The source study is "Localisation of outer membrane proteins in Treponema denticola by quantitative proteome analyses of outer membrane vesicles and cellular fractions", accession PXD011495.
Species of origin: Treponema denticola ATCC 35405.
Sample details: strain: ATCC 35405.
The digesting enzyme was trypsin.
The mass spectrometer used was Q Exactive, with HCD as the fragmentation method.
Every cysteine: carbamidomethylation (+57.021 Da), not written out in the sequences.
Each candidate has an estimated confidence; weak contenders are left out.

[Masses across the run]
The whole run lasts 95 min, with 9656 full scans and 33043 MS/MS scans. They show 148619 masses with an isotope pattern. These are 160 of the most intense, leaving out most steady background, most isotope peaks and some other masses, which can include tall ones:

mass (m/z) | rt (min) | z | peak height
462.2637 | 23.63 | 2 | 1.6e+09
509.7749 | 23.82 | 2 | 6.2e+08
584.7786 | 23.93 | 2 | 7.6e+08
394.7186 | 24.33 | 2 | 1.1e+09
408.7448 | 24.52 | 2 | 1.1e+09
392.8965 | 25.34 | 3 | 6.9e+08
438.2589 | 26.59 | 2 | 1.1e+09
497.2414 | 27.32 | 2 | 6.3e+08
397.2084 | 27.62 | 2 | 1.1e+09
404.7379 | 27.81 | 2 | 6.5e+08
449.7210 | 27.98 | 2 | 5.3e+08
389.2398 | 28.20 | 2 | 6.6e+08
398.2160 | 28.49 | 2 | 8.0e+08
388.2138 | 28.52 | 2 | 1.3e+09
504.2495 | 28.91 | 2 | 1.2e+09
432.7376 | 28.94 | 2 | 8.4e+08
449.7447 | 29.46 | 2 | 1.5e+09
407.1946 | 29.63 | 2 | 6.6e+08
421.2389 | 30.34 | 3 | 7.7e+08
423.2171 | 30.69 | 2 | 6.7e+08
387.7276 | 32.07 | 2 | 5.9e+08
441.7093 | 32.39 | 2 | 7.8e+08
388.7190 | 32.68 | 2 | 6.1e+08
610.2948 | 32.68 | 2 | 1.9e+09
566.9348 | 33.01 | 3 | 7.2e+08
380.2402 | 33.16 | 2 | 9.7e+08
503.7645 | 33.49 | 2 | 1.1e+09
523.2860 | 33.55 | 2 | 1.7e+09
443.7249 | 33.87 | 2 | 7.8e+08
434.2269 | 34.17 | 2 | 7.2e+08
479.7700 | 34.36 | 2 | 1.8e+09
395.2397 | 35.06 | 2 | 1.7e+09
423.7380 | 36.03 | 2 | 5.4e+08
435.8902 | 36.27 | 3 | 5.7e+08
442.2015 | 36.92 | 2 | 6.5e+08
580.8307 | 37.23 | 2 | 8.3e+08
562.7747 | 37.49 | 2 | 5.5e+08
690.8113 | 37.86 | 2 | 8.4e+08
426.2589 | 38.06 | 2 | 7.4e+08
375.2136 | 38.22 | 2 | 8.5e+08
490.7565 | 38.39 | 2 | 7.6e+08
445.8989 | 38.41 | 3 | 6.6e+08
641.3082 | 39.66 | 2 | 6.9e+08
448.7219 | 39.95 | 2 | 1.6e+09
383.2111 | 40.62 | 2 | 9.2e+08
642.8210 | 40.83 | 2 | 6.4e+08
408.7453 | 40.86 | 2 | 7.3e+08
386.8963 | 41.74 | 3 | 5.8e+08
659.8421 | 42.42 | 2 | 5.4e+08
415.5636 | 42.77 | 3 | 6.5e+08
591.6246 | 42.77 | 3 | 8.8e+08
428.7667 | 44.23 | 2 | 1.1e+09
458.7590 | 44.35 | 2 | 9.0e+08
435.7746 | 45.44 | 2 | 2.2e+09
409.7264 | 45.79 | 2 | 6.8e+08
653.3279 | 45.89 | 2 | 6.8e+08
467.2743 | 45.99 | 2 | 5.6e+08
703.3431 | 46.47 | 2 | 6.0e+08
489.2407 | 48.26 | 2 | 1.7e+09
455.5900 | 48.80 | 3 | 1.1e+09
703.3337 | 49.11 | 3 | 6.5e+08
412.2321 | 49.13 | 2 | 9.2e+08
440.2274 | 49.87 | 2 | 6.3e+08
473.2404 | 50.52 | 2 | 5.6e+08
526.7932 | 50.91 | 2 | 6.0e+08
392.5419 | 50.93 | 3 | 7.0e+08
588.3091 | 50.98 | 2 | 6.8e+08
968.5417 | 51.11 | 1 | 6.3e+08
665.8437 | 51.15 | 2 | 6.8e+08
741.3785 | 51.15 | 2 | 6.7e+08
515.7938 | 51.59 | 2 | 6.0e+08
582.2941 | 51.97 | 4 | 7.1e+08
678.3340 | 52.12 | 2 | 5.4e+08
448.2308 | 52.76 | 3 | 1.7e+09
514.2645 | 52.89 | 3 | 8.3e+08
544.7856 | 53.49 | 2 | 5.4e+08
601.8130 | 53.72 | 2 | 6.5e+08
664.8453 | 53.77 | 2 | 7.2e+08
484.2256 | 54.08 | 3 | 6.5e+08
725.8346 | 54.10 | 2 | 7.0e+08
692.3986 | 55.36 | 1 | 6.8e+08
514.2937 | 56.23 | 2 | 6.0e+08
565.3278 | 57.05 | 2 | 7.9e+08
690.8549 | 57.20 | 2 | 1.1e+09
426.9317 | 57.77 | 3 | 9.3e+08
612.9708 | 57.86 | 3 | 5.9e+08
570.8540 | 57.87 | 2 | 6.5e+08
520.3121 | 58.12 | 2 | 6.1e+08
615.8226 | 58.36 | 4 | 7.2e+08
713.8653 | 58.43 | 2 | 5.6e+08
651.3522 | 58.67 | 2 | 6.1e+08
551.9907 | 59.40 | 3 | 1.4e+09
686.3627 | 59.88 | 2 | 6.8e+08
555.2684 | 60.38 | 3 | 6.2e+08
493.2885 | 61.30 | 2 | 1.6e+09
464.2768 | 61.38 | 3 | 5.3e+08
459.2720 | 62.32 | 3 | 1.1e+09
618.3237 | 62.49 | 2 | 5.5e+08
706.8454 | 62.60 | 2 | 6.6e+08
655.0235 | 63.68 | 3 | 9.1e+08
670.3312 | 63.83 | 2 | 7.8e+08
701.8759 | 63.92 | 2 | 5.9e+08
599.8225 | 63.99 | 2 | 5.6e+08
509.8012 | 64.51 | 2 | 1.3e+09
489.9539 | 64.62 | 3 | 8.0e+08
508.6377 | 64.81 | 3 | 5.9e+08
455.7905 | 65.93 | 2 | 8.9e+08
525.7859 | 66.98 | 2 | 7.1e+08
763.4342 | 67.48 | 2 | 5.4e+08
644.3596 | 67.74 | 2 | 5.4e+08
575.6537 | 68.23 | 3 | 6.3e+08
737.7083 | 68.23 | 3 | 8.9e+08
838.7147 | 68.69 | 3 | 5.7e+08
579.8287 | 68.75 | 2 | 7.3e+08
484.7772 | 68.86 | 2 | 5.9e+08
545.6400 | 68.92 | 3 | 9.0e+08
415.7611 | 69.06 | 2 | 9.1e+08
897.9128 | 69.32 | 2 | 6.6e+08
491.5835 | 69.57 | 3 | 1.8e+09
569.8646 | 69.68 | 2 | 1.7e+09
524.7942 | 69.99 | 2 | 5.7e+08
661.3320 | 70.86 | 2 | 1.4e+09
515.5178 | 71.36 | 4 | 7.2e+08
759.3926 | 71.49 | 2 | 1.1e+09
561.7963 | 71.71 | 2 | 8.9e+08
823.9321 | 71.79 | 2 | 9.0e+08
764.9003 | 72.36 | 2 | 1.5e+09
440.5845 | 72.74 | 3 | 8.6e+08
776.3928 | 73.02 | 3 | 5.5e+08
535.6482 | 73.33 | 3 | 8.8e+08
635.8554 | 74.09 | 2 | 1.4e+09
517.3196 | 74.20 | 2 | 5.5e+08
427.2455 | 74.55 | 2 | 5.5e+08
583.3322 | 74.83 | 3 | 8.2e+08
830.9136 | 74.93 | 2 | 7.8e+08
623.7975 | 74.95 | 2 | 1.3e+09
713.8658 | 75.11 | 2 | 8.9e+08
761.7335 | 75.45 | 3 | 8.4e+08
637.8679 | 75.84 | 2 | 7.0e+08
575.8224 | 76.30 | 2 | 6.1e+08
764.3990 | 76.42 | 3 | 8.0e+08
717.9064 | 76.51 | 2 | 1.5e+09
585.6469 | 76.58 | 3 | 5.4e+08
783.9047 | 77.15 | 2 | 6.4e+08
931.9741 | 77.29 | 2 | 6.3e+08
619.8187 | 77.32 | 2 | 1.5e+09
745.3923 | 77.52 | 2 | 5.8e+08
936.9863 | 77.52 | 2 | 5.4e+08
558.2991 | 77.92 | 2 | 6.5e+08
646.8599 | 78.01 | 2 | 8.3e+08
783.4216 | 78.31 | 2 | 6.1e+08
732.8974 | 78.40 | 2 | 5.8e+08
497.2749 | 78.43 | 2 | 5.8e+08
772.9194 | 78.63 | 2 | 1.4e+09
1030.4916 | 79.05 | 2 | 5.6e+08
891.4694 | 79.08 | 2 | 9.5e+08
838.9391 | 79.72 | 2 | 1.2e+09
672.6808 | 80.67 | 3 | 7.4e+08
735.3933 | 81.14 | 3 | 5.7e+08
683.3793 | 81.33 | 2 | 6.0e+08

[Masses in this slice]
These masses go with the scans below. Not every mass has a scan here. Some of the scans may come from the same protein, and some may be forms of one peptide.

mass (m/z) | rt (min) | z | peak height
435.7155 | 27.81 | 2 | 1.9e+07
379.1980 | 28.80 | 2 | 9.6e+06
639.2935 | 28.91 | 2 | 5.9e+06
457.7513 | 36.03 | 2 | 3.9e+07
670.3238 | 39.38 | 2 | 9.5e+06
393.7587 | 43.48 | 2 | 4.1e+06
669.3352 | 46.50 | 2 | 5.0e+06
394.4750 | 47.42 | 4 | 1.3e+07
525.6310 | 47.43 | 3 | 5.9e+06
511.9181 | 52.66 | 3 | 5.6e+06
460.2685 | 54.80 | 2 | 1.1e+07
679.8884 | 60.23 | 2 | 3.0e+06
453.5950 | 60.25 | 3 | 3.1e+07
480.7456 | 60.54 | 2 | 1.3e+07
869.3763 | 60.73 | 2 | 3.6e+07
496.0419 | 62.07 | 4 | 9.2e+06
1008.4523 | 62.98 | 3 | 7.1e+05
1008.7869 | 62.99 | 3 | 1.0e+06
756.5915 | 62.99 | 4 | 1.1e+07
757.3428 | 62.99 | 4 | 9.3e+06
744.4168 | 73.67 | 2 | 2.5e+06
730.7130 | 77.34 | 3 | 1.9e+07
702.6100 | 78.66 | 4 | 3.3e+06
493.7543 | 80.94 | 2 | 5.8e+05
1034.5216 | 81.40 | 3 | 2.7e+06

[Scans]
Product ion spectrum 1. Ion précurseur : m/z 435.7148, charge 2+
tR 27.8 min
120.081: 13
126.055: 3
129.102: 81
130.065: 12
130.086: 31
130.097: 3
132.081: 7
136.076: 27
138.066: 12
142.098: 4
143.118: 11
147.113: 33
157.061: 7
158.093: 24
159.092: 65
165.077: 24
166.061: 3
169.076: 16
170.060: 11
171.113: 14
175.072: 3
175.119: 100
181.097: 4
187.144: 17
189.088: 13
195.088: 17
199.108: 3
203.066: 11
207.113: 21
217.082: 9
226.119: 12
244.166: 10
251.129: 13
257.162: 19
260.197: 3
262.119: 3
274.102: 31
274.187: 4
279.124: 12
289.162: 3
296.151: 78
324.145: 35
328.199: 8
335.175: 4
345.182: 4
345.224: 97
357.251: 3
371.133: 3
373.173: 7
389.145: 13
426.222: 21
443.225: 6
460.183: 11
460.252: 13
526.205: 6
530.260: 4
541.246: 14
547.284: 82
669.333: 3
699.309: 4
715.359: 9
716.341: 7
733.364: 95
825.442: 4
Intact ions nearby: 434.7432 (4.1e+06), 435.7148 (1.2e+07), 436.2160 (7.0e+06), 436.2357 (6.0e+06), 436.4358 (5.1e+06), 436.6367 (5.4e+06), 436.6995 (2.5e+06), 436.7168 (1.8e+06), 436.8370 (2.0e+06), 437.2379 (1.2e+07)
ID: HWSDAVR (confidence 0.99)
From: General stress protein 14 (TDE_0354, Q73QT9)
Fragment assignments:
m/z 175.12: y1
m/z 345.22: y3
m/z 733.36: y6
m/z 547.28: y5
m/z 296.15: a2
m/z 159.09: immonium W
m/z 324.15: b2
m/z 274.10: SDA internal
m/z 158.09: y1-NH3
m/z 257.16: y2-NH3
m/z 171.11: AV internal
m/z 460.25: y4
m/z 389.15: WSD internal
m/z 460.18: WSDA internal
m/z 203.07: SD internal
m/z 143.12: AV-CO internal
m/z 715.36: y6-H2O
m/z 328.20: y3-NH3
m/z 716.34: y6-NH3
m/z 373.17: SDAV internal
m/z 443.23: y4-NH3
m/z 526.21: b4
m/z 530.26: y5-NH3
m/z 274.19: y2
m/z 175.07: SD-CO internal
m/z 371.13: WSD-H2O internal

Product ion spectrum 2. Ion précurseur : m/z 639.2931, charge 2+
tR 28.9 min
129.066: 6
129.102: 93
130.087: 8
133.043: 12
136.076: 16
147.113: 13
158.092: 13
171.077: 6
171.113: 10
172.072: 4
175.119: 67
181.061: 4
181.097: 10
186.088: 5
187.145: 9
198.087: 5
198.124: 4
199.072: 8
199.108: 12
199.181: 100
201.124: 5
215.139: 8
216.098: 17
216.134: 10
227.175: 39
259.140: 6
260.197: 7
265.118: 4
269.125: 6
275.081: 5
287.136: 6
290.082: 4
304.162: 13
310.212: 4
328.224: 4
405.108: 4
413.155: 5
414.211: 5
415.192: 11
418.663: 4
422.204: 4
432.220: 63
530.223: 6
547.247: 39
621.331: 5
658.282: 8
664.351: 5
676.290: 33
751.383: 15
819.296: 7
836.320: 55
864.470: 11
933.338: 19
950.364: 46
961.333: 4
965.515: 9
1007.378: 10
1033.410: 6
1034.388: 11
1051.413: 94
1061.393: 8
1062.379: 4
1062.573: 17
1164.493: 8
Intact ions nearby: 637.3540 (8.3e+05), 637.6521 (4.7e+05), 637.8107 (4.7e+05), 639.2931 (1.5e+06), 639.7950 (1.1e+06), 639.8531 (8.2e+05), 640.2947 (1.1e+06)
ID: LLTNCEDQER (confidence 0.99)
From: TPR domain protein (TDE_1687, Q73M24)
Fragment assignments:
m/z 199.18: a2
m/z 1051.41: y8
m/z 175.12: y1
m/z 432.22: y3
m/z 836.32: y6
m/z 950.36: y7
m/z 547.25: y4
m/z 227.18: b2
m/z 676.29: y5
m/z 933.34: y7-NH3
m/z 216.10: TN internal
m/z 158.09: y1-NH3
m/z 304.16: y2
m/z 133.04: immonium C(cam)
m/z 1034.39: y8-NH3
m/z 415.19: y3-NH3
m/z 187.15: LT-CO internal
m/z 658.28: y5-H2O
m/z 1164.49: y9
m/z 215.14: LT internal
m/z 819.30: y6-NH3
m/z 287.14: y2-NH3
m/z 530.22: y4-NH3
m/z 1033.41: y8-H2O
m/z 198.09: TN-H2O internal
m/z 275.08: NC internal
m/z 414.21: y3-H2O
m/z 310.21: b3-H2O
m/z 405.11: CED internal
m/z 418.66: y6++
m/z 328.22: b3
m/z 290.08: CE internal

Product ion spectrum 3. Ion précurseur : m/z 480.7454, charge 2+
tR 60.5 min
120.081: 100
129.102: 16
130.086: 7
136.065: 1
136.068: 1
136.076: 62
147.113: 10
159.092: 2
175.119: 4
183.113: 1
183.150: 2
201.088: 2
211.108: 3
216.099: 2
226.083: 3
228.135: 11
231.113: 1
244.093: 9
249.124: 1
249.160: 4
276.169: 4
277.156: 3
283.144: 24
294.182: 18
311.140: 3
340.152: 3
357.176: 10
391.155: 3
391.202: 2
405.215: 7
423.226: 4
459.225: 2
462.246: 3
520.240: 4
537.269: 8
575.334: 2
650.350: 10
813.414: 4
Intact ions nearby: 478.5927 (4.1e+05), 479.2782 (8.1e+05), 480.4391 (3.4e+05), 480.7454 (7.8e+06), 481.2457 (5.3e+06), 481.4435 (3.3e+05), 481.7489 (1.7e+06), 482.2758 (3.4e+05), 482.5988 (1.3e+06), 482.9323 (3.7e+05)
ID: FYLNEFK (confidence 0.99)
From: TPR domain protein (TDE_1687, Q73M24)
Fragment assignments:
m/z 120.08: immonium F
m/z 136.08: immonium Y
m/z 283.14: a2
m/z 294.18: y2
m/z 129.10: y1-H2O
m/z 228.14: LN internal
m/z 650.35: y5
m/z 357.18: LNE internal
m/z 147.11: y1
m/z 244.09: NE internal
m/z 537.27: y4
m/z 130.09: y1-NH3
m/z 405.22: y3-H2O
m/z 520.24: y4-NH3
m/z 813.41: y6
m/z 276.17: y2-H2O
m/z 423.23: y3
m/z 277.16: y2-NH3
m/z 226.08: NE-H2O internal
m/z 311.14: b2
m/z 216.10: NE-CO internal

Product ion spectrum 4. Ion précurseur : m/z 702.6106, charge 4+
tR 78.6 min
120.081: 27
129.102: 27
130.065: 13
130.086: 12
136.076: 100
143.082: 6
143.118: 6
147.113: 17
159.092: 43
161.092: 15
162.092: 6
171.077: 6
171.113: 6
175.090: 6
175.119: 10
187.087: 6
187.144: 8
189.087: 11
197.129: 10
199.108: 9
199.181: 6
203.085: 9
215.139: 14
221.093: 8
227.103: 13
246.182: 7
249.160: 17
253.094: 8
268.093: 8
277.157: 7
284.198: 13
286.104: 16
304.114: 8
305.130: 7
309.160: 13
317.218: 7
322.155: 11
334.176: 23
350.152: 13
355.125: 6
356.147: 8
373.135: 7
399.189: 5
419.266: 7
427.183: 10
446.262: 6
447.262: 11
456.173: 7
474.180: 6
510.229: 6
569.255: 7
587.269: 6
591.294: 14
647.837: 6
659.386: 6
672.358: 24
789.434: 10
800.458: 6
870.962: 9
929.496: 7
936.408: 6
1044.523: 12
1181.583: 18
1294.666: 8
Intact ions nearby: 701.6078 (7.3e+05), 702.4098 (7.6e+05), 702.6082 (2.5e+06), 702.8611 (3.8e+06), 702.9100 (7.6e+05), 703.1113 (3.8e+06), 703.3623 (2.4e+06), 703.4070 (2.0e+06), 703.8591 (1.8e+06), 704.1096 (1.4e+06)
ID: TSDSTIWYLYGLLIHDEKPEEAVK (confidence 0.99)
From: TPR domain protein (TDE_1687, Q73M24)
Fragment assignments:
m/z 136.08: immonium Y
m/z 159.09: immonium W
m/z 129.10: y1-H2O
m/z 672.36: y6
m/z 334.18: LYG internal
m/z 1181.58: y10
m/z 147.11: y1
m/z 249.16: YL-CO internal
m/z 286.10: b3-H2O
m/z 161.09: a2
m/z 591.29: y10++
m/z 215.14: TI internal
m/z 284.20: GLL internal
m/z 227.10: PE internal
m/z 350.15: WY internal
m/z 130.09: y1-NH3
m/z 1044.52: y9
m/z 447.26: LYGL internal
m/z 322.16: WY-CO internal
m/z 189.09: b2
m/z 197.13: TI-H2O internal
m/z 789.43: y14++
m/z 427.18: PEEA internal
m/z 199.11: PE-CO internal
m/z 870.96: y15++
m/z 187.14: TI-CO internal
m/z 356.15: PEE internal
m/z 304.11: b3
m/z 1294.67: y11
m/z 221.09: YG internal
m/z 253.09: HD internal
m/z 246.18: y2
m/z 929.50: y8
m/z 277.16: YL internal
m/z 373.14: b4-H2O
m/z 317.22: y3
m/z 143.12: GL-CO internal
m/z 171.08: b2-H2O
m/z 446.26: y4
m/z 510.23: HDEK internal
m/z 171.11: GL internal
m/z 936.41: b8-H2O
m/z 587.27: b6-H2O
m/z 647.84: y11++
m/z 474.18: b5-H2O
m/z 800.46: y7

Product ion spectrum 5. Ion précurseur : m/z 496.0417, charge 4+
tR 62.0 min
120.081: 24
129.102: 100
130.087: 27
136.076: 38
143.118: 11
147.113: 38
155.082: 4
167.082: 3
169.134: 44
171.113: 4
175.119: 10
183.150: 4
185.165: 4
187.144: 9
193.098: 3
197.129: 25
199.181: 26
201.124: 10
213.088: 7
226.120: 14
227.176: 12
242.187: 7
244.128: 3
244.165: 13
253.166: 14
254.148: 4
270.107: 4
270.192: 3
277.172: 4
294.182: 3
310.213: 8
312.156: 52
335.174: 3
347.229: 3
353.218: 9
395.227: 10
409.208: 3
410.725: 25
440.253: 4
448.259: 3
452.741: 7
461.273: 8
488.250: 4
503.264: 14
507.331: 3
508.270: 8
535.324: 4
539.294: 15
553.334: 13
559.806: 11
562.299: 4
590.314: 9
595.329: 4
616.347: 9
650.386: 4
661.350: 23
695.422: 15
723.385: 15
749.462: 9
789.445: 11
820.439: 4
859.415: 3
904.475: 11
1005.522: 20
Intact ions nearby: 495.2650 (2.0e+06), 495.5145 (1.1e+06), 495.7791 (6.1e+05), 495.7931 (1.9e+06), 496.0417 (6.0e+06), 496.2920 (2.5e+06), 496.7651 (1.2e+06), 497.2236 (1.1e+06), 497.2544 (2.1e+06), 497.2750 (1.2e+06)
ID: LKPVDPVLLTDKAENSIK picked at isotope +1 (confidence 0.99)
From: TPR domain protein (TDE_1687, Q73M24)
Fragment assignments:
m/z 129.10: y1-H2O
m/z 312.16: PVD internal
m/z 147.11: y1
m/z 130.09: y1-NH3
m/z 661.35: y6
m/z 1005.52: y9
m/z 503.26: y9++
m/z 553.33: b5
m/z 559.81: y10++
m/z 904.48: y8
m/z 789.45: y7
m/z 395.23: y7++
m/z 749.46: b7
m/z 616.35: y11++
m/z 590.31: y5
m/z 461.27: y4
m/z 310.21: PVL internal
m/z 242.19: b2
m/z 452.74: y8++
m/z 440.25: KPVD internal
m/z 277.17: b5++
m/z 650.39: b6
m/z 535.32: b5-H2O
m/z 409.21: PVDP internal
m/z 347.23: y3

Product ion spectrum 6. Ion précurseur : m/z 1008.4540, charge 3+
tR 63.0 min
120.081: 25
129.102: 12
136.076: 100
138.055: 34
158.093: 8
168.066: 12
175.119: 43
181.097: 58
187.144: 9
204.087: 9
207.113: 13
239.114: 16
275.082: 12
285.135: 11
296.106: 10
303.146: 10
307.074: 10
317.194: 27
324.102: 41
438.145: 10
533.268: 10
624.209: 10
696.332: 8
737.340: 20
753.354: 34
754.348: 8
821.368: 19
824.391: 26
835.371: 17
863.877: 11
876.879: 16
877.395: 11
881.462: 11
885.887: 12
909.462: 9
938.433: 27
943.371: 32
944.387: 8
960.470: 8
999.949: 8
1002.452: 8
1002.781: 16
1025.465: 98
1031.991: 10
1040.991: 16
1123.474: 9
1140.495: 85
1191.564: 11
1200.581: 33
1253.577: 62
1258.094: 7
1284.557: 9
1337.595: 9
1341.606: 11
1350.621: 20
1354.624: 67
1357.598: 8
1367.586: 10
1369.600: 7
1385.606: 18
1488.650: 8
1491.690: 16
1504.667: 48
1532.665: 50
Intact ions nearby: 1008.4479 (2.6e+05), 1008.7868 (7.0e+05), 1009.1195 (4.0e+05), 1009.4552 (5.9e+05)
ID: YCNADYRPPFTFHTIDSNAGYSEAAR (confidence 0.99)
From: General stress protein 14 (TDE_0354, Q73QT9)
Fragment assignments:
m/z 136.08: immonium Y
m/z 1025.47: y10
m/z 1140.50: y11
m/z 1354.62: y13
m/z 1253.58: y12
m/z 1532.67: b12
m/z 1504.67: a12
m/z 175.12: y1
m/z 324.10: b2
m/z 753.35: y7
m/z 1200.58: y21++
m/z 943.37: b7
m/z 938.43: y9
m/z 317.19: y3
m/z 824.39: y8
m/z 120.08: immonium F
m/z 1350.62: y24++
m/z 737.34: y14-H2O++
m/z 1385.61: b11
m/z 835.37: b13++
m/z 239.11: HT internal
m/z 1002.78: precursor-NH3+++
m/z 876.88: b14-H2O++
m/z 1491.69: y14
m/z 1040.99: y19++
m/z 275.08: CN internal
m/z 885.89: b14++
m/z 1191.56: y21-H2O++
m/z 285.14: FH internal
m/z 533.27: y5
m/z 624.21: b5
m/z 438.15: b3
m/z 296.11: a2
m/z 1031.99: y19-H2O++
m/z 1367.59: b11-H2O
m/z 1337.60: y13-NH3
m/z 1123.47: y11-NH3
m/z 1284.56: b10
m/z 1357.60: a11
m/z 158.09: y1-NH3
m/z 696.33: y6
m/z 1002.45: precursor-H2O+++
m/z 999.95: b16++
m/z 1258.09: y22++

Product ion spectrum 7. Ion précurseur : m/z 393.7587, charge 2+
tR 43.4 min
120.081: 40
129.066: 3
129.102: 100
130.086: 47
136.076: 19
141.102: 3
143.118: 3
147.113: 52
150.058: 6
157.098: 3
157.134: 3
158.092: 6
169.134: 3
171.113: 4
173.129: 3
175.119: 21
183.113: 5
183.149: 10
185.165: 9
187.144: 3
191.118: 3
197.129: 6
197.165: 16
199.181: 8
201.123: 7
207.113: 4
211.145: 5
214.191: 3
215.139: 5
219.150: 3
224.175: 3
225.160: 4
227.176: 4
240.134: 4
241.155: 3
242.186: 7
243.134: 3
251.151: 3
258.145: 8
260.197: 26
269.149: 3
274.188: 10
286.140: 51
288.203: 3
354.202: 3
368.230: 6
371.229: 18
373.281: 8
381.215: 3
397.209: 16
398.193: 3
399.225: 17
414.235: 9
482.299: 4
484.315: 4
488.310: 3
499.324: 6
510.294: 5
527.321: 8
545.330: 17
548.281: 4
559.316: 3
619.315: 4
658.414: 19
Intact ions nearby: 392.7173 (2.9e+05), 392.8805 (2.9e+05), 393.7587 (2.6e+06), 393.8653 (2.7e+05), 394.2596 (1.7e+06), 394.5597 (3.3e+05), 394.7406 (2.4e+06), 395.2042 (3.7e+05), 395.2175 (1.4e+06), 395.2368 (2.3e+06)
ID: KLGDILK (confidence 0.99)
From: TPR domain protein (TDE_1687, Q73M24)
Fragment assignments:
m/z 129.10: y1-H2O
m/z 147.11: y1
m/z 286.14: LGD internal
m/z 130.09: y1-NH3
m/z 260.20: y2
m/z 658.41: y6
m/z 545.33: y5
m/z 399.23: LGDI internal
m/z 397.21: b4-NH3
m/z 414.24: b4
m/z 527.32: b5
m/z 373.28: y3
m/z 242.19: b2
m/z 499.32: a5
m/z 510.29: b5-NH3
m/z 225.16: b2-NH3
m/z 224.18: b2-H2O
m/z 214.19: a2
m/z 488.31: y4

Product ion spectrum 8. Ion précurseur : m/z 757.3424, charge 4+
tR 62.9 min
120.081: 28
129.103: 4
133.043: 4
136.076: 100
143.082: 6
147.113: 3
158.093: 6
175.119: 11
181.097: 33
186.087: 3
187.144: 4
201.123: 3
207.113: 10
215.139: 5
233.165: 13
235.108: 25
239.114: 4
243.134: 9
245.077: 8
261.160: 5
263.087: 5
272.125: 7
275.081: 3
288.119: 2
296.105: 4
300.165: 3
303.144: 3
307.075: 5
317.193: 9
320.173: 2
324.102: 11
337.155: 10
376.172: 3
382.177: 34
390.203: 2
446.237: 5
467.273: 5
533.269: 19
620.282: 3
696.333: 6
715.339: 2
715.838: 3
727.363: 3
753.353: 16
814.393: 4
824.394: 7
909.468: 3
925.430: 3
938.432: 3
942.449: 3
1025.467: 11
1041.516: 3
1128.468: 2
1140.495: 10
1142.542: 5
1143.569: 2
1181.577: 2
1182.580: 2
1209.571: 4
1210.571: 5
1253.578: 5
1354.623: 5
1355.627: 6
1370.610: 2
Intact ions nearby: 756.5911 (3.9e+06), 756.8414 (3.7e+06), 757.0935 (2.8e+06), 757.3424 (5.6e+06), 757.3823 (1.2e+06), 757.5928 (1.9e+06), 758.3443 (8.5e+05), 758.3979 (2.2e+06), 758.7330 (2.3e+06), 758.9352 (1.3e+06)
ID: YCNADYRPPFTFHTIDSNAGYSEAAR picked at isotope +3 (confidence 0.95)
From: General stress protein 14 (TDE_0354, Q73QT9)
Fragment assignments:
m/z 136.08: immonium Y
m/z 120.08: immonium F
m/z 533.27: y5
m/z 753.35: y7
m/z 324.10: b2
m/z 175.12: y1
m/z 1025.47: y10
m/z 1140.50: y11
m/z 317.19: y3
m/z 824.39: y8
m/z 272.13: EAA internal
m/z 696.33: y6
m/z 1355.63: y13 13C
m/z 143.08: AA internal
m/z 158.09: y1-NH3
m/z 1253.58: y12
m/z 1354.62: y13
m/z 446.24: y4
m/z 215.14: TI internal
m/z 133.04: immonium C(cam)
m/z 187.14: TI-CO internal
m/z 296.11: a2
m/z 239.11: HT internal
m/z 275.08: CN internal
m/z 938.43: y9
m/z 186.09: NA internal
m/z 300.17: y3-NH3
m/z 320.17: YR internal
m/z 288.12: SEA internal

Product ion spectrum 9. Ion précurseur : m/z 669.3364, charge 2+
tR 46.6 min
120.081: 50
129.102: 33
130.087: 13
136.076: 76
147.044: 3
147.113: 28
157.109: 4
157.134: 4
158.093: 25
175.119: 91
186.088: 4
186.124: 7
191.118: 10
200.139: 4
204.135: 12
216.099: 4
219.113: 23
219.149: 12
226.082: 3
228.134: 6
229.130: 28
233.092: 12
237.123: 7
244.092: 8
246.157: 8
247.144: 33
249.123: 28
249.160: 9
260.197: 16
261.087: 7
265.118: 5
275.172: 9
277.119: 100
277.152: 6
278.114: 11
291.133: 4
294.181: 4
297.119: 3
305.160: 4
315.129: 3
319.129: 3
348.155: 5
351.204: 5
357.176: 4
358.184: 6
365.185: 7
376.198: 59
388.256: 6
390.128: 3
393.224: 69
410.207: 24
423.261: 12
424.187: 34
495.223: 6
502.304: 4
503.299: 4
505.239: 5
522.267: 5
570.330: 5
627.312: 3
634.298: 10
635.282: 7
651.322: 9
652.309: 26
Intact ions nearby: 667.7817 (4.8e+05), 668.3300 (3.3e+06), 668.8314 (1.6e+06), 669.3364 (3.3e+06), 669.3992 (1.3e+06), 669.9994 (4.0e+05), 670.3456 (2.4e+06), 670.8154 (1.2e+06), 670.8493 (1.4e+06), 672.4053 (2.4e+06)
ID: YNEANELNLAGK picked at isotope +2 (confidence 0.80)
From: TPR domain protein (TDE_1687, Q73M24), if the peptide is right
Fragment assignments:
m/z 136.08: immonium Y
m/z 129.10: y1-H2O
m/z 147.11: y1
m/z 130.09: y1-NH3
m/z 204.14: y2
m/z 278.11: b2
m/z 275.17: y3
m/z 186.12: y2-H2O
m/z 261.09: b2-NH3
m/z 388.26: y4
m/z 502.30: y5
m/z 390.13: b3-NH3

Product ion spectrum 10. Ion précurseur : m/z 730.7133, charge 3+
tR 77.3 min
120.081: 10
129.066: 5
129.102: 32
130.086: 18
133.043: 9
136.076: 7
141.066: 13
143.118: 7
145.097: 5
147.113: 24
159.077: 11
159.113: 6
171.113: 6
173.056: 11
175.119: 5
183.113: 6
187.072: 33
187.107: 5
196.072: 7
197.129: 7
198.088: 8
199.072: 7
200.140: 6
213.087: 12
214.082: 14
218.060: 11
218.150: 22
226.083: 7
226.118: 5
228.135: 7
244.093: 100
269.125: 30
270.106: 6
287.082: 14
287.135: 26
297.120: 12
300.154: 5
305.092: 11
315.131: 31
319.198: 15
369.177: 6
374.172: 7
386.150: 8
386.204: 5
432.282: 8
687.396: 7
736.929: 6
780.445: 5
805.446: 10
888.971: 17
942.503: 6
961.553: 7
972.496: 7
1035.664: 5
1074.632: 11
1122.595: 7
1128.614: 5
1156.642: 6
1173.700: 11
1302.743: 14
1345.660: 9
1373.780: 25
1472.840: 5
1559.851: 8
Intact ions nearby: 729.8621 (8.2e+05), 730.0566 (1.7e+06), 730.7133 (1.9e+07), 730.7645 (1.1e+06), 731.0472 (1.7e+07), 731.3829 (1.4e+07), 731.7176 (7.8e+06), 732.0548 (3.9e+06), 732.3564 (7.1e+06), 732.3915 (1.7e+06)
ID: ADGAVGCSVAEVLRPFELTAK (confidence 0.99)
From: General stress protein 14 (TDE_0354, Q73QT9)
Fragment assignments:
m/z 244.09: b3
m/z 187.07: b2
m/z 129.10: y1-H2O
m/z 315.13: b4
m/z 287.14: a4
m/z 1373.78: y12
m/z 147.11: y1
m/z 218.15: y2
m/z 130.09: y1-NH3
m/z 888.97: y16++
m/z 319.20: y3
m/z 1302.74: y11
m/z 287.08: GCS-H2O internal
m/z 297.12: b4-H2O
m/z 305.09: GCS internal
m/z 159.08: a2
m/z 173.06: DG internal
m/z 218.06: GC internal
m/z 1074.63: y9
m/z 1173.70: y10
m/z 120.08: immonium F
m/z 805.45: y7
m/z 133.04: immonium C(cam)
m/z 432.28: y4
m/z 143.12: AV-CO internal
m/z 687.40: y12++
m/z 226.08: b3-H2O
m/z 374.17: PFE internal
m/z 961.55: y8
m/z 228.14: GAV internal
m/z 159.11: SV-CO internal
m/z 171.11: AV internal
m/z 736.93: y13++
m/z 200.14: y2-H2O
m/z 780.45: y14++
m/z 187.11: SV internal
m/z 129.07: GA internal
m/z 1472.84: y13
m/z 300.15: VAE internal

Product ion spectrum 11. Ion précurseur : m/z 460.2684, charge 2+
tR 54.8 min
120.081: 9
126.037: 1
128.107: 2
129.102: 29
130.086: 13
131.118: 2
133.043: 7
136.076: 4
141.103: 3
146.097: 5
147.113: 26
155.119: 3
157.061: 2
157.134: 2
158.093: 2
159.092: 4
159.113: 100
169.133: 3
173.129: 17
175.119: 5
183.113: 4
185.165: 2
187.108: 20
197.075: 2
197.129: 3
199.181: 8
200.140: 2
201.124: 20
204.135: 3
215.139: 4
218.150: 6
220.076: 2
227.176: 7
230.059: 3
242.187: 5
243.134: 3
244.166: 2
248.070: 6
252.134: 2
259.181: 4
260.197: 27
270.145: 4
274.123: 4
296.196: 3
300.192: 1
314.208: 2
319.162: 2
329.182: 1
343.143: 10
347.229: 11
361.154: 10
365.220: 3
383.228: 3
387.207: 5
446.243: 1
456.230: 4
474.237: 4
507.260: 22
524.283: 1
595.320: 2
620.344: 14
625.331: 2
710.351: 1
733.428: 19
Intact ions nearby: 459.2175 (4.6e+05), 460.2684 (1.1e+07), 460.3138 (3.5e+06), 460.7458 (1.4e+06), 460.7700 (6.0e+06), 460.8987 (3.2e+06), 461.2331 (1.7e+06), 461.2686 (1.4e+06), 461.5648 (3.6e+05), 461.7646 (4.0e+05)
ID: SVLLCSLK (confidence 0.95)
From: TPR domain protein (TDE_1687, Q73M24)
Fragment assignments:
m/z 159.11: a2
m/z 129.10: y1-H2O
m/z 260.20: y2
m/z 147.11: y1
m/z 507.26: y4
m/z 201.12: SL internal
m/z 187.11: b2
m/z 733.43: y6
m/z 173.13: SL-CO internal
m/z 620.34: y5
m/z 130.09: y1-NH3
m/z 347.23: y3
m/z 343.14: LCS-H2O internal
m/z 361.15: LCS internal
m/z 199.18: LL-CO internal
m/z 227.18: LL internal
m/z 133.04: immonium C(cam)
m/z 248.07: CS internal
m/z 242.19: y2-H2O
m/z 387.21: LLC internal
m/z 274.12: LC internal
m/z 183.11: SL-H2O internal
m/z 474.24: LLCS internal
m/z 230.06: CS-H2O internal
m/z 220.08: CS-CO internal
m/z 300.19: b3

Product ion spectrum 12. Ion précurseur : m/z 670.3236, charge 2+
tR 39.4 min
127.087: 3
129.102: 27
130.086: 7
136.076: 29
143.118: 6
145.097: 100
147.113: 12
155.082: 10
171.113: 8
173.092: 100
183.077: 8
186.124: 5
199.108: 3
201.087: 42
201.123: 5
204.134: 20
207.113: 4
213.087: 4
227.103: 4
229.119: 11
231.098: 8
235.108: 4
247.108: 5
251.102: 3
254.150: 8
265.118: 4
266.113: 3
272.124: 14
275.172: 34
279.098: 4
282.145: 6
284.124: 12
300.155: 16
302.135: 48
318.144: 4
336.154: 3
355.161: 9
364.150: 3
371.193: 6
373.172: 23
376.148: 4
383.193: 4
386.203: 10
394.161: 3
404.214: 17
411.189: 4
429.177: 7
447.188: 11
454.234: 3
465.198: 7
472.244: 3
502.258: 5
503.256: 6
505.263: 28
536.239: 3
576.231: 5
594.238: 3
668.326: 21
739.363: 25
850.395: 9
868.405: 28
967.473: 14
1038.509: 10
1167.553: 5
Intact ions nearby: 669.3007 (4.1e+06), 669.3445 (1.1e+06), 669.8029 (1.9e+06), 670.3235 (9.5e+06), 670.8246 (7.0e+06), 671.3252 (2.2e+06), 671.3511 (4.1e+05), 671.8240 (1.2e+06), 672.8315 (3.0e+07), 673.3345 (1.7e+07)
ID: TAEAVEAYTEAGK (confidence 0.99)
From: TPR domain protein (TDE_1687, Q73M24)
Fragment assignments:
m/z 173.09: b2
m/z 145.10: a2
m/z 302.14: b3
m/z 201.09: AE internal
m/z 275.17: y3
m/z 136.08: immonium Y
m/z 505.26: y5
m/z 868.41: y8
m/z 129.10: y1-H2O
m/z 739.36: y7
m/z 373.17: b4
m/z 668.33: y6
m/z 204.13: y2
m/z 404.21: y4
m/z 300.16: EAV internal
m/z 967.47: y9
m/z 272.12: AEA internal
m/z 147.11: y1
m/z 284.12: b3-H2O
m/z 229.12: VE internal
m/z 386.20: y4-H2O
m/z 1038.51: y10
m/z 155.08: b2-H2O
m/z 355.16: b4-H2O
m/z 850.40: y8-H2O
m/z 231.10: TE internal
m/z 183.08: AE-H2O internal
m/z 171.11: AV internal
m/z 130.09: y1-NH3
m/z 465.20: EAYT internal
m/z 143.12: AV-CO internal
m/z 282.15: EAV-H2O internal
m/z 371.19: AEAV internal
m/z 186.12: y2-H2O
m/z 1167.55: y11
m/z 201.12: VE-CO internal
m/z 247.11: YT-H2O internal
m/z 376.15: YTE-H2O internal
m/z 265.12: YT internal
m/z 213.09: TE-H2O internal
m/z 318.14: AYT-H2O internal
m/z 235.11: AY internal
m/z 207.11: AY-CO internal
m/z 336.15: AYT internal
m/z 454.23: b5-H2O
m/z 394.16: YTE internal
m/z 364.15: EAY internal
m/z 472.24: b5

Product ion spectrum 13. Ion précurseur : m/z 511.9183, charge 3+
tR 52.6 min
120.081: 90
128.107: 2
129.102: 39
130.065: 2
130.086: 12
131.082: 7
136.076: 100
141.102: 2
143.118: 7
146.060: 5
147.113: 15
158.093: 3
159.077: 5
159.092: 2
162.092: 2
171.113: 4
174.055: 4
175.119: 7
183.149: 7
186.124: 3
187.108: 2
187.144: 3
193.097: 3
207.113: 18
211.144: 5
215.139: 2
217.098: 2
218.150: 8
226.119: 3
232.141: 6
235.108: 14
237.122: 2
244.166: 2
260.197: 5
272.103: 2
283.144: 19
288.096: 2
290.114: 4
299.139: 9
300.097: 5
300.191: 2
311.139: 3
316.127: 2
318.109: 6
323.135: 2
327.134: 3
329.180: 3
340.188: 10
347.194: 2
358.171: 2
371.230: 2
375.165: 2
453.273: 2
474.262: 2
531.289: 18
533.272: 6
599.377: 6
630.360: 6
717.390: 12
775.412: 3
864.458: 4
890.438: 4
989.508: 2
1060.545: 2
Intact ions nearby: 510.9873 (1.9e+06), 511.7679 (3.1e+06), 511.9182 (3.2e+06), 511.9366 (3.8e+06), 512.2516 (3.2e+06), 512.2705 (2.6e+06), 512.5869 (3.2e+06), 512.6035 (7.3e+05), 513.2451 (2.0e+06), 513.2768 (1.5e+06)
ID: FYYAVDNKWEAK (confidence 0.99)
From: TPR domain protein (TDE_1687, Q73M24)
Fragment assignments:
m/z 136.08: immonium Y
m/z 120.08: immonium F
m/z 129.10: y1-H2O
m/z 283.14: a2
m/z 207.11: YA-CO internal
m/z 147.11: y1
m/z 235.11: YA internal
m/z 130.09: y1-NH3
m/z 299.14: YY-CO internal
m/z 218.15: y2
m/z 143.12: AV-CO internal
m/z 533.27: y4
m/z 890.44: y7
m/z 171.11: AV internal
m/z 327.13: YY internal
m/z 311.14: b2
m/z 775.41: y6
m/z 329.18: y3-H2O
m/z 159.09: immonium W
m/z 989.51: y8
m/z 1060.55: y9
m/z 316.13: WE internal
m/z 358.17: DNK internal
m/z 347.19: y3
Probable second peptide in the scan: SAFSVGLEGR (2+), giving b2 159.08, y1 175.12, y2 232.14, y5 531.29, y6 630.36, y7 717.39, y8 864.46

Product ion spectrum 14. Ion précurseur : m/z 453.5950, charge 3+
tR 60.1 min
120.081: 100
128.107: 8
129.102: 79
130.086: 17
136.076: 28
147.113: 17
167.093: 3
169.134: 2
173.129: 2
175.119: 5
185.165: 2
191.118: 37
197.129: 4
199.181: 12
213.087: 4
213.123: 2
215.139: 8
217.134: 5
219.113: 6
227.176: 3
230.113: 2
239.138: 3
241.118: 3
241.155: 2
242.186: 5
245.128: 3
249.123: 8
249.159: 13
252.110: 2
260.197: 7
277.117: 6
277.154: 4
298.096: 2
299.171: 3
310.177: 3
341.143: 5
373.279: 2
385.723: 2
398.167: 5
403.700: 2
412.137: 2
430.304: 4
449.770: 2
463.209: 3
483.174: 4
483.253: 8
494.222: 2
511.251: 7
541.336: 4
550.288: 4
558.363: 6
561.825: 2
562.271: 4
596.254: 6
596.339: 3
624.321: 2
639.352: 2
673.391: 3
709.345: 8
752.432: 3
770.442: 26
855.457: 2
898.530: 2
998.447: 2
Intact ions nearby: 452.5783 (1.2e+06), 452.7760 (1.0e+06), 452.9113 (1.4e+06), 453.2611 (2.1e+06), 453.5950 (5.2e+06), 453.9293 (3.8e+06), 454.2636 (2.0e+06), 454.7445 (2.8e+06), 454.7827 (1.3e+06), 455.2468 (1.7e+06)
ID: AFELKPDQGLLK (confidence 0.99)
From: TPR domain protein (TDE_1687, Q73M24)
Fragment assignments:
m/z 120.08: immonium F
m/z 129.10: y1-H2O
m/z 191.12: a2
m/z 770.44: y7
m/z 147.11: y1
m/z 130.09: y1-NH3
m/z 199.18: LL-CO internal
m/z 249.12: FE-CO internal
m/z 511.25: PDQGL internal
m/z 260.20: y2
m/z 277.12: FE internal
m/z 558.36: y5
m/z 219.11: b2
m/z 341.14: PDQ internal
m/z 242.19: y2-H2O
m/z 398.17: PDQG internal
m/z 541.34: y5-NH3
m/z 550.29: b10++
m/z 430.30: y4
m/z 213.09: PD internal
m/z 752.43: y7-H2O
m/z 299.17: QGL internal
m/z 673.39: y6
m/z 227.18: LL internal
m/z 898.53: y8
m/z 449.77: y8++
m/z 561.83: y10-H2O++
m/z 373.28: y3
m/z 385.72: y7++

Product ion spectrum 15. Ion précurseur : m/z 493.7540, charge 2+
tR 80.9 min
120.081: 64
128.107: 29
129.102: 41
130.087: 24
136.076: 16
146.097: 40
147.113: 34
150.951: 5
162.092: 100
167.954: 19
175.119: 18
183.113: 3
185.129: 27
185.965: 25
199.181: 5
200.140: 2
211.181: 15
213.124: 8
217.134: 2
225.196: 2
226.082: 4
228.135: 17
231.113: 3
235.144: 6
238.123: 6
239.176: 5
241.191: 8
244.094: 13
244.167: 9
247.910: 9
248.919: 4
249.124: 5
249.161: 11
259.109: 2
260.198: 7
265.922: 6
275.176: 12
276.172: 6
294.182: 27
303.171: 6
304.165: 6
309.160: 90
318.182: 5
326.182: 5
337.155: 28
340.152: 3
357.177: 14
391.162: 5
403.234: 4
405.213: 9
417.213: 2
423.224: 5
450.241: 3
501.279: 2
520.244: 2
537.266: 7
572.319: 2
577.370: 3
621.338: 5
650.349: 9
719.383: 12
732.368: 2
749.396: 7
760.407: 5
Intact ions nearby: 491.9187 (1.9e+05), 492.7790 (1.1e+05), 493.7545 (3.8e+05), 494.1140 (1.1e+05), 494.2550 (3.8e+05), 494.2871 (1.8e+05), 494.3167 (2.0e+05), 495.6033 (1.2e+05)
Compared with scan 3, the neutral mass is about 26.02 Da heavier. Shared peaks include that scan's y1, y2, y3, y4 and y5. Shifted by that mass: scan 3's b2 to 337.16.
ID: [Delta:H(2)C(2)]-FYLNEFK (confidence 0.85)
From: TPR domain protein (TDE_1687, Q73M24)
Fragment assignments:
m/z 309.16: a2
m/z 120.08: immonium F
m/z 129.10: y1-H2O
m/z 146.10: a1
m/z 147.11: y1
m/z 337.16: b2
m/z 294.18: y2
m/z 130.09: y1-NH3
m/z 228.14: LN internal
m/z 136.08: immonium Y
m/z 357.18: LNE internal
m/z 244.09: NE internal
m/z 405.21: y3-H2O
m/z 650.35: y5
m/z 537.27: y4
m/z 276.17: y2-H2O
m/z 391.16: NEF internal
m/z 423.22: y3
m/z 226.08: NE-H2O internal
m/z 450.24: b3
m/z 520.24: y4-NH3
m/z 200.14: LN-CO internal

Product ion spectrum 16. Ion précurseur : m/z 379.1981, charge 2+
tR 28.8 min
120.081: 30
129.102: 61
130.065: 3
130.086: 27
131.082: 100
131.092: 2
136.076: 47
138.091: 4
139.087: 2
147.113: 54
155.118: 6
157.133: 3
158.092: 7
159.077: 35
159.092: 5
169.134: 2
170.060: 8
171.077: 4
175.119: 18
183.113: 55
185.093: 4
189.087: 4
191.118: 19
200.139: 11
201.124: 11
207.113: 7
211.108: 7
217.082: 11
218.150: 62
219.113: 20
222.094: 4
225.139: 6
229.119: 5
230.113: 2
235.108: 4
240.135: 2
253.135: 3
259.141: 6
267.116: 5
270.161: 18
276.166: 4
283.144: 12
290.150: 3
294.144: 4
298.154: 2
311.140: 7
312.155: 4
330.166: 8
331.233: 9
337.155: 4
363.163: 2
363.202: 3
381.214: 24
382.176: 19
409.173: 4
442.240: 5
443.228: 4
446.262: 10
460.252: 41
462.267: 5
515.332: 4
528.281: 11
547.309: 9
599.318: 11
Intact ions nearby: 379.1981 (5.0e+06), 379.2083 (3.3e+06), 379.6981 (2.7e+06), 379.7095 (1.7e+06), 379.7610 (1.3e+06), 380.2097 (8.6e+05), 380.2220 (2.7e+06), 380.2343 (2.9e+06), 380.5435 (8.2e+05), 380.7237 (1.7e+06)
ID: SAAFYAK (confidence 0.99)
From: TPR domain protein (TDE_1687, Q73M24)
Fragment assignments:
m/z 131.08: a2
m/z 218.15: y2
m/z 129.10: y1-H2O
m/z 147.11: y1
m/z 136.08: immonium Y
m/z 159.08: b2
m/z 120.08: immonium F
m/z 130.09: y1-NH3
m/z 381.21: y3
m/z 219.11: AF internal
m/z 191.12: AF-CO internal
m/z 382.18: AFY internal
m/z 283.14: FY-CO internal
m/z 528.28: y4
m/z 201.12: y2-NH3
m/z 599.32: y5
m/z 200.14: y2-H2O
m/z 311.14: FY internal
m/z 207.11: YA-CO internal
m/z 235.11: YA internal
m/z 290.15: AAF internal
m/z 363.20: y3-H2O
m/z 230.11: b3
m/z 131.09: y1-NH3 13C

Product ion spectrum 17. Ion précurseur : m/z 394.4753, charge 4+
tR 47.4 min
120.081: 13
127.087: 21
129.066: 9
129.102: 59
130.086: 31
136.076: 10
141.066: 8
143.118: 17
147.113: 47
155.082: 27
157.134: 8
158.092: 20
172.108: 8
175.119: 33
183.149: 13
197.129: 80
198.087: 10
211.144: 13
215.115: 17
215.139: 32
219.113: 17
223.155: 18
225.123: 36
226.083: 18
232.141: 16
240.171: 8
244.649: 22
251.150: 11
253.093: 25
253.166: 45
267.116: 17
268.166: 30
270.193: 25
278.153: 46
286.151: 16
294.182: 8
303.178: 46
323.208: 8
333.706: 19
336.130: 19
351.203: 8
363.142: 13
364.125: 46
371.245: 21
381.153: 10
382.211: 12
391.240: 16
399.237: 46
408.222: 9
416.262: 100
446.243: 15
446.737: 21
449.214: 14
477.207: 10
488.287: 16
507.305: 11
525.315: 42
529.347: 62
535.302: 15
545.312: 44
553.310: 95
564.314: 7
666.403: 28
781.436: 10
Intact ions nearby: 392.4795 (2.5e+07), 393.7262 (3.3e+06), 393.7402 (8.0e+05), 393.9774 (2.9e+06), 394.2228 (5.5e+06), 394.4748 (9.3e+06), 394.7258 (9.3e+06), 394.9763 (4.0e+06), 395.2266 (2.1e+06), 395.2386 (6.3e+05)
ID: LREPGIQDHILAGR (confidence 0.99)
From: TPR domain protein (TDE_1687, Q73M24)
Fragment assignments:
m/z 416.26: y4
m/z 553.31: b5
m/z 529.35: y5
m/z 303.18: y3
m/z 399.24: b3
m/z 253.17: b2-NH3
m/z 525.32: a5
m/z 175.12: y1
m/z 268.17: PGI internal
m/z 155.08: PG internal
m/z 270.19: b2
m/z 253.09: DH internal
m/z 127.09: b2-NH3++
m/z 371.25: a3
m/z 158.09: y1-NH3
m/z 223.16: HI-CO internal
m/z 215.12: y2-NH3
m/z 232.14: y2
m/z 286.15: y3-NH3
m/z 446.24: b8-H2O++
m/z 535.30: b5-H2O
m/z 382.21: b3-NH3
m/z 251.15: HI internal
m/z 381.15: QDH internal
m/z 781.44: y7
m/z 129.07: AG internal

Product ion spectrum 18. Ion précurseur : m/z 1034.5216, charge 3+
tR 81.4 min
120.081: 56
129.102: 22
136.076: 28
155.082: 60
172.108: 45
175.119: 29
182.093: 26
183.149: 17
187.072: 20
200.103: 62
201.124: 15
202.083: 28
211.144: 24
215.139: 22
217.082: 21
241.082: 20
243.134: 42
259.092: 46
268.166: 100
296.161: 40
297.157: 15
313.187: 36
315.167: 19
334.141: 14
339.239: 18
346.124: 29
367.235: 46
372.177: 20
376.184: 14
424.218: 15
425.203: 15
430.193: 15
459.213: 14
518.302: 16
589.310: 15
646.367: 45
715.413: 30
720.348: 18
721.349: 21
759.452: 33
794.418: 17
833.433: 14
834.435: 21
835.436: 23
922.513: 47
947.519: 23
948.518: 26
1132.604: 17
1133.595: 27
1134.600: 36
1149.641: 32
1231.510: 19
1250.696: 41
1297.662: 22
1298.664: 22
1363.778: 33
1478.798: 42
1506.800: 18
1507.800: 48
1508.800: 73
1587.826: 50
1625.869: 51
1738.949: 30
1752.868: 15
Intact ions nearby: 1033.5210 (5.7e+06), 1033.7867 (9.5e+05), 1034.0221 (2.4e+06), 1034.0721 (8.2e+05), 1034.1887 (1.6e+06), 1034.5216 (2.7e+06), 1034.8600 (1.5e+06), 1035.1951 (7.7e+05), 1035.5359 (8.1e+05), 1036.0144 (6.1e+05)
ID: QAIEEFGESEELLFDLTNLYIQTNRK picked at isotope +1 (confidence 0.90)
From: TPR domain protein (TDE_1687, Q73M24)
Fragment assignments:
m/z 200.10: b2
m/z 120.08: immonium F
m/z 1625.87: y13
m/z 922.51: y7
m/z 172.11: a2
m/z 646.37: y5
m/z 1478.80: y12
m/z 1250.70: y10
m/z 296.16: b3-NH3
m/z 313.19: b3
m/z 759.45: y6
m/z 1363.78: y11
m/z 1149.64: y9
m/z 1738.95: y14
m/z 346.12: ESE internal
m/z 136.08: immonium Y
m/z 182.09: b2-H2O
m/z 129.10: y1-H2O
m/z 372.18: IEE internal
m/z 1231.51: b11-H2O
m/z 1132.60: y9-NH3
m/z 518.30: y4
m/z 425.20: b4-NH3
m/z 424.22: b4-H2O
m/z 334.14: EFG internal
m/z 459.21: SEEL internal

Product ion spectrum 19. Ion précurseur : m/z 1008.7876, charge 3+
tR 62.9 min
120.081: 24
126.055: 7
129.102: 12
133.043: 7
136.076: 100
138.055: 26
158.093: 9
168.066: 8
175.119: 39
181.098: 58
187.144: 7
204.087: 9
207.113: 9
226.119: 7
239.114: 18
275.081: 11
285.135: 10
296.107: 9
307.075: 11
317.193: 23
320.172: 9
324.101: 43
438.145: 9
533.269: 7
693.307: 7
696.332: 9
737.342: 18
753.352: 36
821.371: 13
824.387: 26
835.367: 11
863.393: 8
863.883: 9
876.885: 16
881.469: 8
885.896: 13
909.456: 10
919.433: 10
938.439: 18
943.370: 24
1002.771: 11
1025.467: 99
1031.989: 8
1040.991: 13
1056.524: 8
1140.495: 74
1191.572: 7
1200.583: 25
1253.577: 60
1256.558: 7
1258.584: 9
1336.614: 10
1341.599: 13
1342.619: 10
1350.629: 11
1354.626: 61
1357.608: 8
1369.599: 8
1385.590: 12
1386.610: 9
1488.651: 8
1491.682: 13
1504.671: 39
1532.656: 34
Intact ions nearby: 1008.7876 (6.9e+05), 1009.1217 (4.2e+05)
ID: YCNADYRPPFTFHTIDSNAGYSEAAR picked at isotope +1 (confidence 0.99)
From: General stress protein 14 (TDE_0354, Q73QT9)
Fragment assignments:
m/z 136.08: immonium Y
m/z 1025.47: y10
m/z 1140.50: y11
m/z 1354.63: y13
m/z 1253.58: y12
m/z 324.10: b2
m/z 1504.67: a12
m/z 175.12: y1
m/z 753.35: y7
m/z 1532.66: b12
m/z 824.39: y8
m/z 1200.58: y21++
m/z 120.08: immonium F
m/z 943.37: b7
m/z 317.19: y3
m/z 938.44: y9
m/z 737.34: y14-H2O++
m/z 239.11: HT internal
m/z 876.89: b14-H2O++
m/z 1491.68: y14
m/z 1040.99: y19++
m/z 885.90: b14++
m/z 1385.59: b11
m/z 1350.63: y24++
m/z 1002.77: precursor-NH3+++
m/z 275.08: CN internal
m/z 835.37: b13++
m/z 285.14: FH internal
m/z 1336.61: y13-H2O
m/z 158.09: y1-NH3
m/z 320.17: YR internal
m/z 438.15: b3
m/z 296.11: a2
m/z 696.33: y6
m/z 1357.61: a11
m/z 1031.99: y19-H2O++
m/z 1191.57: y21-H2O++
m/z 693.31: b11++
m/z 533.27: y5
m/z 133.04: immonium C(cam)

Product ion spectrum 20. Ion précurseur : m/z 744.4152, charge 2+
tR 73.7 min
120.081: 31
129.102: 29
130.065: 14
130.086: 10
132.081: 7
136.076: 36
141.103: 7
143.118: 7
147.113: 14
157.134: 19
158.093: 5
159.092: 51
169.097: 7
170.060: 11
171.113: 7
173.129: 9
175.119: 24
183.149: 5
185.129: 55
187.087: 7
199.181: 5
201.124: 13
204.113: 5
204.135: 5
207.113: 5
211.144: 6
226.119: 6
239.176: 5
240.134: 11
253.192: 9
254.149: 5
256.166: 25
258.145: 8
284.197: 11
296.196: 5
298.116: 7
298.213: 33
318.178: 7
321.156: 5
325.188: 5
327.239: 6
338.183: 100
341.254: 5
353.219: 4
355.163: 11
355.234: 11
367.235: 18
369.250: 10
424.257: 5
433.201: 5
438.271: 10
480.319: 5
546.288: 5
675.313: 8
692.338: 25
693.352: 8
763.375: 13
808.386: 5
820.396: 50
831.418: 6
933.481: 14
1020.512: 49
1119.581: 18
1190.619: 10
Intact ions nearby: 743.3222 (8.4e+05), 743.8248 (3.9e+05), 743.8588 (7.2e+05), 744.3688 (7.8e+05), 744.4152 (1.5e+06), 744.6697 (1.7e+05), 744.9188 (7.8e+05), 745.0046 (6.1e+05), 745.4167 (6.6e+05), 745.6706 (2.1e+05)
ID: IALAVSLGAPAADYR (confidence 0.99)
From: General stress protein 14 (TDE_0354, Q73QT9)
Fragment assignments:
m/z 338.18: y2
m/z 185.13: b2
m/z 820.40: y8
m/z 1020.51: y10
m/z 136.08: immonium Y
m/z 298.21: b3
m/z 692.34: y6
m/z 256.17: ALA internal
m/z 175.12: y1
m/z 157.13: a2
m/z 1119.58: y11
m/z 933.48: y9
m/z 201.12: SL internal
m/z 763.38: y7
m/z 355.23: ALAV internal
m/z 284.20: LAV internal
m/z 355.16: PAAD internal
m/z 240.13: APA internal
m/z 1190.62: y12
m/z 369.25: b4
m/z 173.13: SL-CO internal
m/z 258.15: AVS internal
m/z 675.31: y6-NH3
m/z 143.12: AV-CO internal
m/z 141.10: AP-CO internal
m/z 169.10: AP internal
m/z 171.11: AV internal
m/z 226.12: GAP internal
m/z 158.09: y1-NH3
m/z 321.16: y2-NH3
m/z 341.25: a4

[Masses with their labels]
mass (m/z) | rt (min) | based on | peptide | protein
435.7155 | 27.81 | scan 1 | HWSDAVR | General stress protein 14 (Q73QT9)
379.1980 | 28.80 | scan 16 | SAAFYAK | TPR domain protein (Q73M24)
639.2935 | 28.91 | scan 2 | LLTNCEDQER | TPR domain protein (Q73M24)
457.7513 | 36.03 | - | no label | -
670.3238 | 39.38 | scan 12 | TAEAVEAYTEAGK | TPR domain protein (Q73M24)
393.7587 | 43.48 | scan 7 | KLGDILK | TPR domain protein (Q73M24)
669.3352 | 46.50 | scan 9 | YNEANELNLAGK picked at isotope +2 (uncertain) | TPR domain protein (Q73M24), if the peptide is right
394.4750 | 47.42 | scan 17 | LREPGIQDHILAGR | TPR domain protein (Q73M24)
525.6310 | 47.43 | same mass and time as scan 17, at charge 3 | LREPGIQDHILAGR | TPR domain protein (Q73M24)
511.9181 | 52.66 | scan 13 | FYYAVDNKWEAK | TPR domain protein (Q73M24)
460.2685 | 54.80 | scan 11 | SVLLCSLK | TPR domain protein (Q73M24)
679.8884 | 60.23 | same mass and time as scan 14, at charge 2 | AFELKPDQGLLK | TPR domain protein (Q73M24)
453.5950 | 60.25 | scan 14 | AFELKPDQGLLK | TPR domain protein (Q73M24)
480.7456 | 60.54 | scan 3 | FYLNEFK | TPR domain protein (Q73M24)
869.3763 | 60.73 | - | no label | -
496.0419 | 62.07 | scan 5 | LKPVDPVLLTDKAENSIK picked at isotope +1 | TPR domain protein (Q73M24)
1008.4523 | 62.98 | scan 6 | YCNADYRPPFTFHTIDSNAGYSEAAR | General stress protein 14 (Q73QT9)
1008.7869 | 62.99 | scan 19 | YCNADYRPPFTFHTIDSNAGYSEAAR picked at isotope +1 | General stress protein 14 (Q73QT9)
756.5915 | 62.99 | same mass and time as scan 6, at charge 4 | YCNADYRPPFTFHTIDSNAGYSEAAR | General stress protein 14 (Q73QT9)
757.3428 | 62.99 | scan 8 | YCNADYRPPFTFHTIDSNAGYSEAAR picked at isotope +3 | General stress protein 14 (Q73QT9)
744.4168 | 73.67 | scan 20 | IALAVSLGAPAADYR | General stress protein 14 (Q73QT9)
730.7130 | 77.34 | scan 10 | ADGAVGCSVAEVLRPFELTAK | General stress protein 14 (Q73QT9)
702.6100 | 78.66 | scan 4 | TSDSTIWYLYGLLIHDEKPEEAVK | TPR domain protein (Q73M24)
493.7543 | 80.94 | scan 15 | [Delta:H(2)C(2)]-FYLNEFK | TPR domain protein (Q73M24)
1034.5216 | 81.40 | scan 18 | QAIEEFGESEELLFDLTNLYIQTNRK picked at isotope +1 | TPR domain protein (Q73M24)

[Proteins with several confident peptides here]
- Scans 1, 6, 8, 10, 19 and 20: 4 peptides of General stress protein 14 (TDE_0354, Q73QT9). These scans cover residues 21-27 and 103-164 of its 184 residues.
- Scans 2, 3, 4, 5, 7, 11, 12, 13, 14, 15, 16, 17 and 18: 12 peptides of TPR domain protein (TDE_1687, Q73M24). These scans cover residues 223-229, 281-294, 338-344, 354-361, 374-392, 405-417, 452-463, 474-497, 644-661, 707-732 and 741-750 of its 760 residues. Scan 9 may belong here too.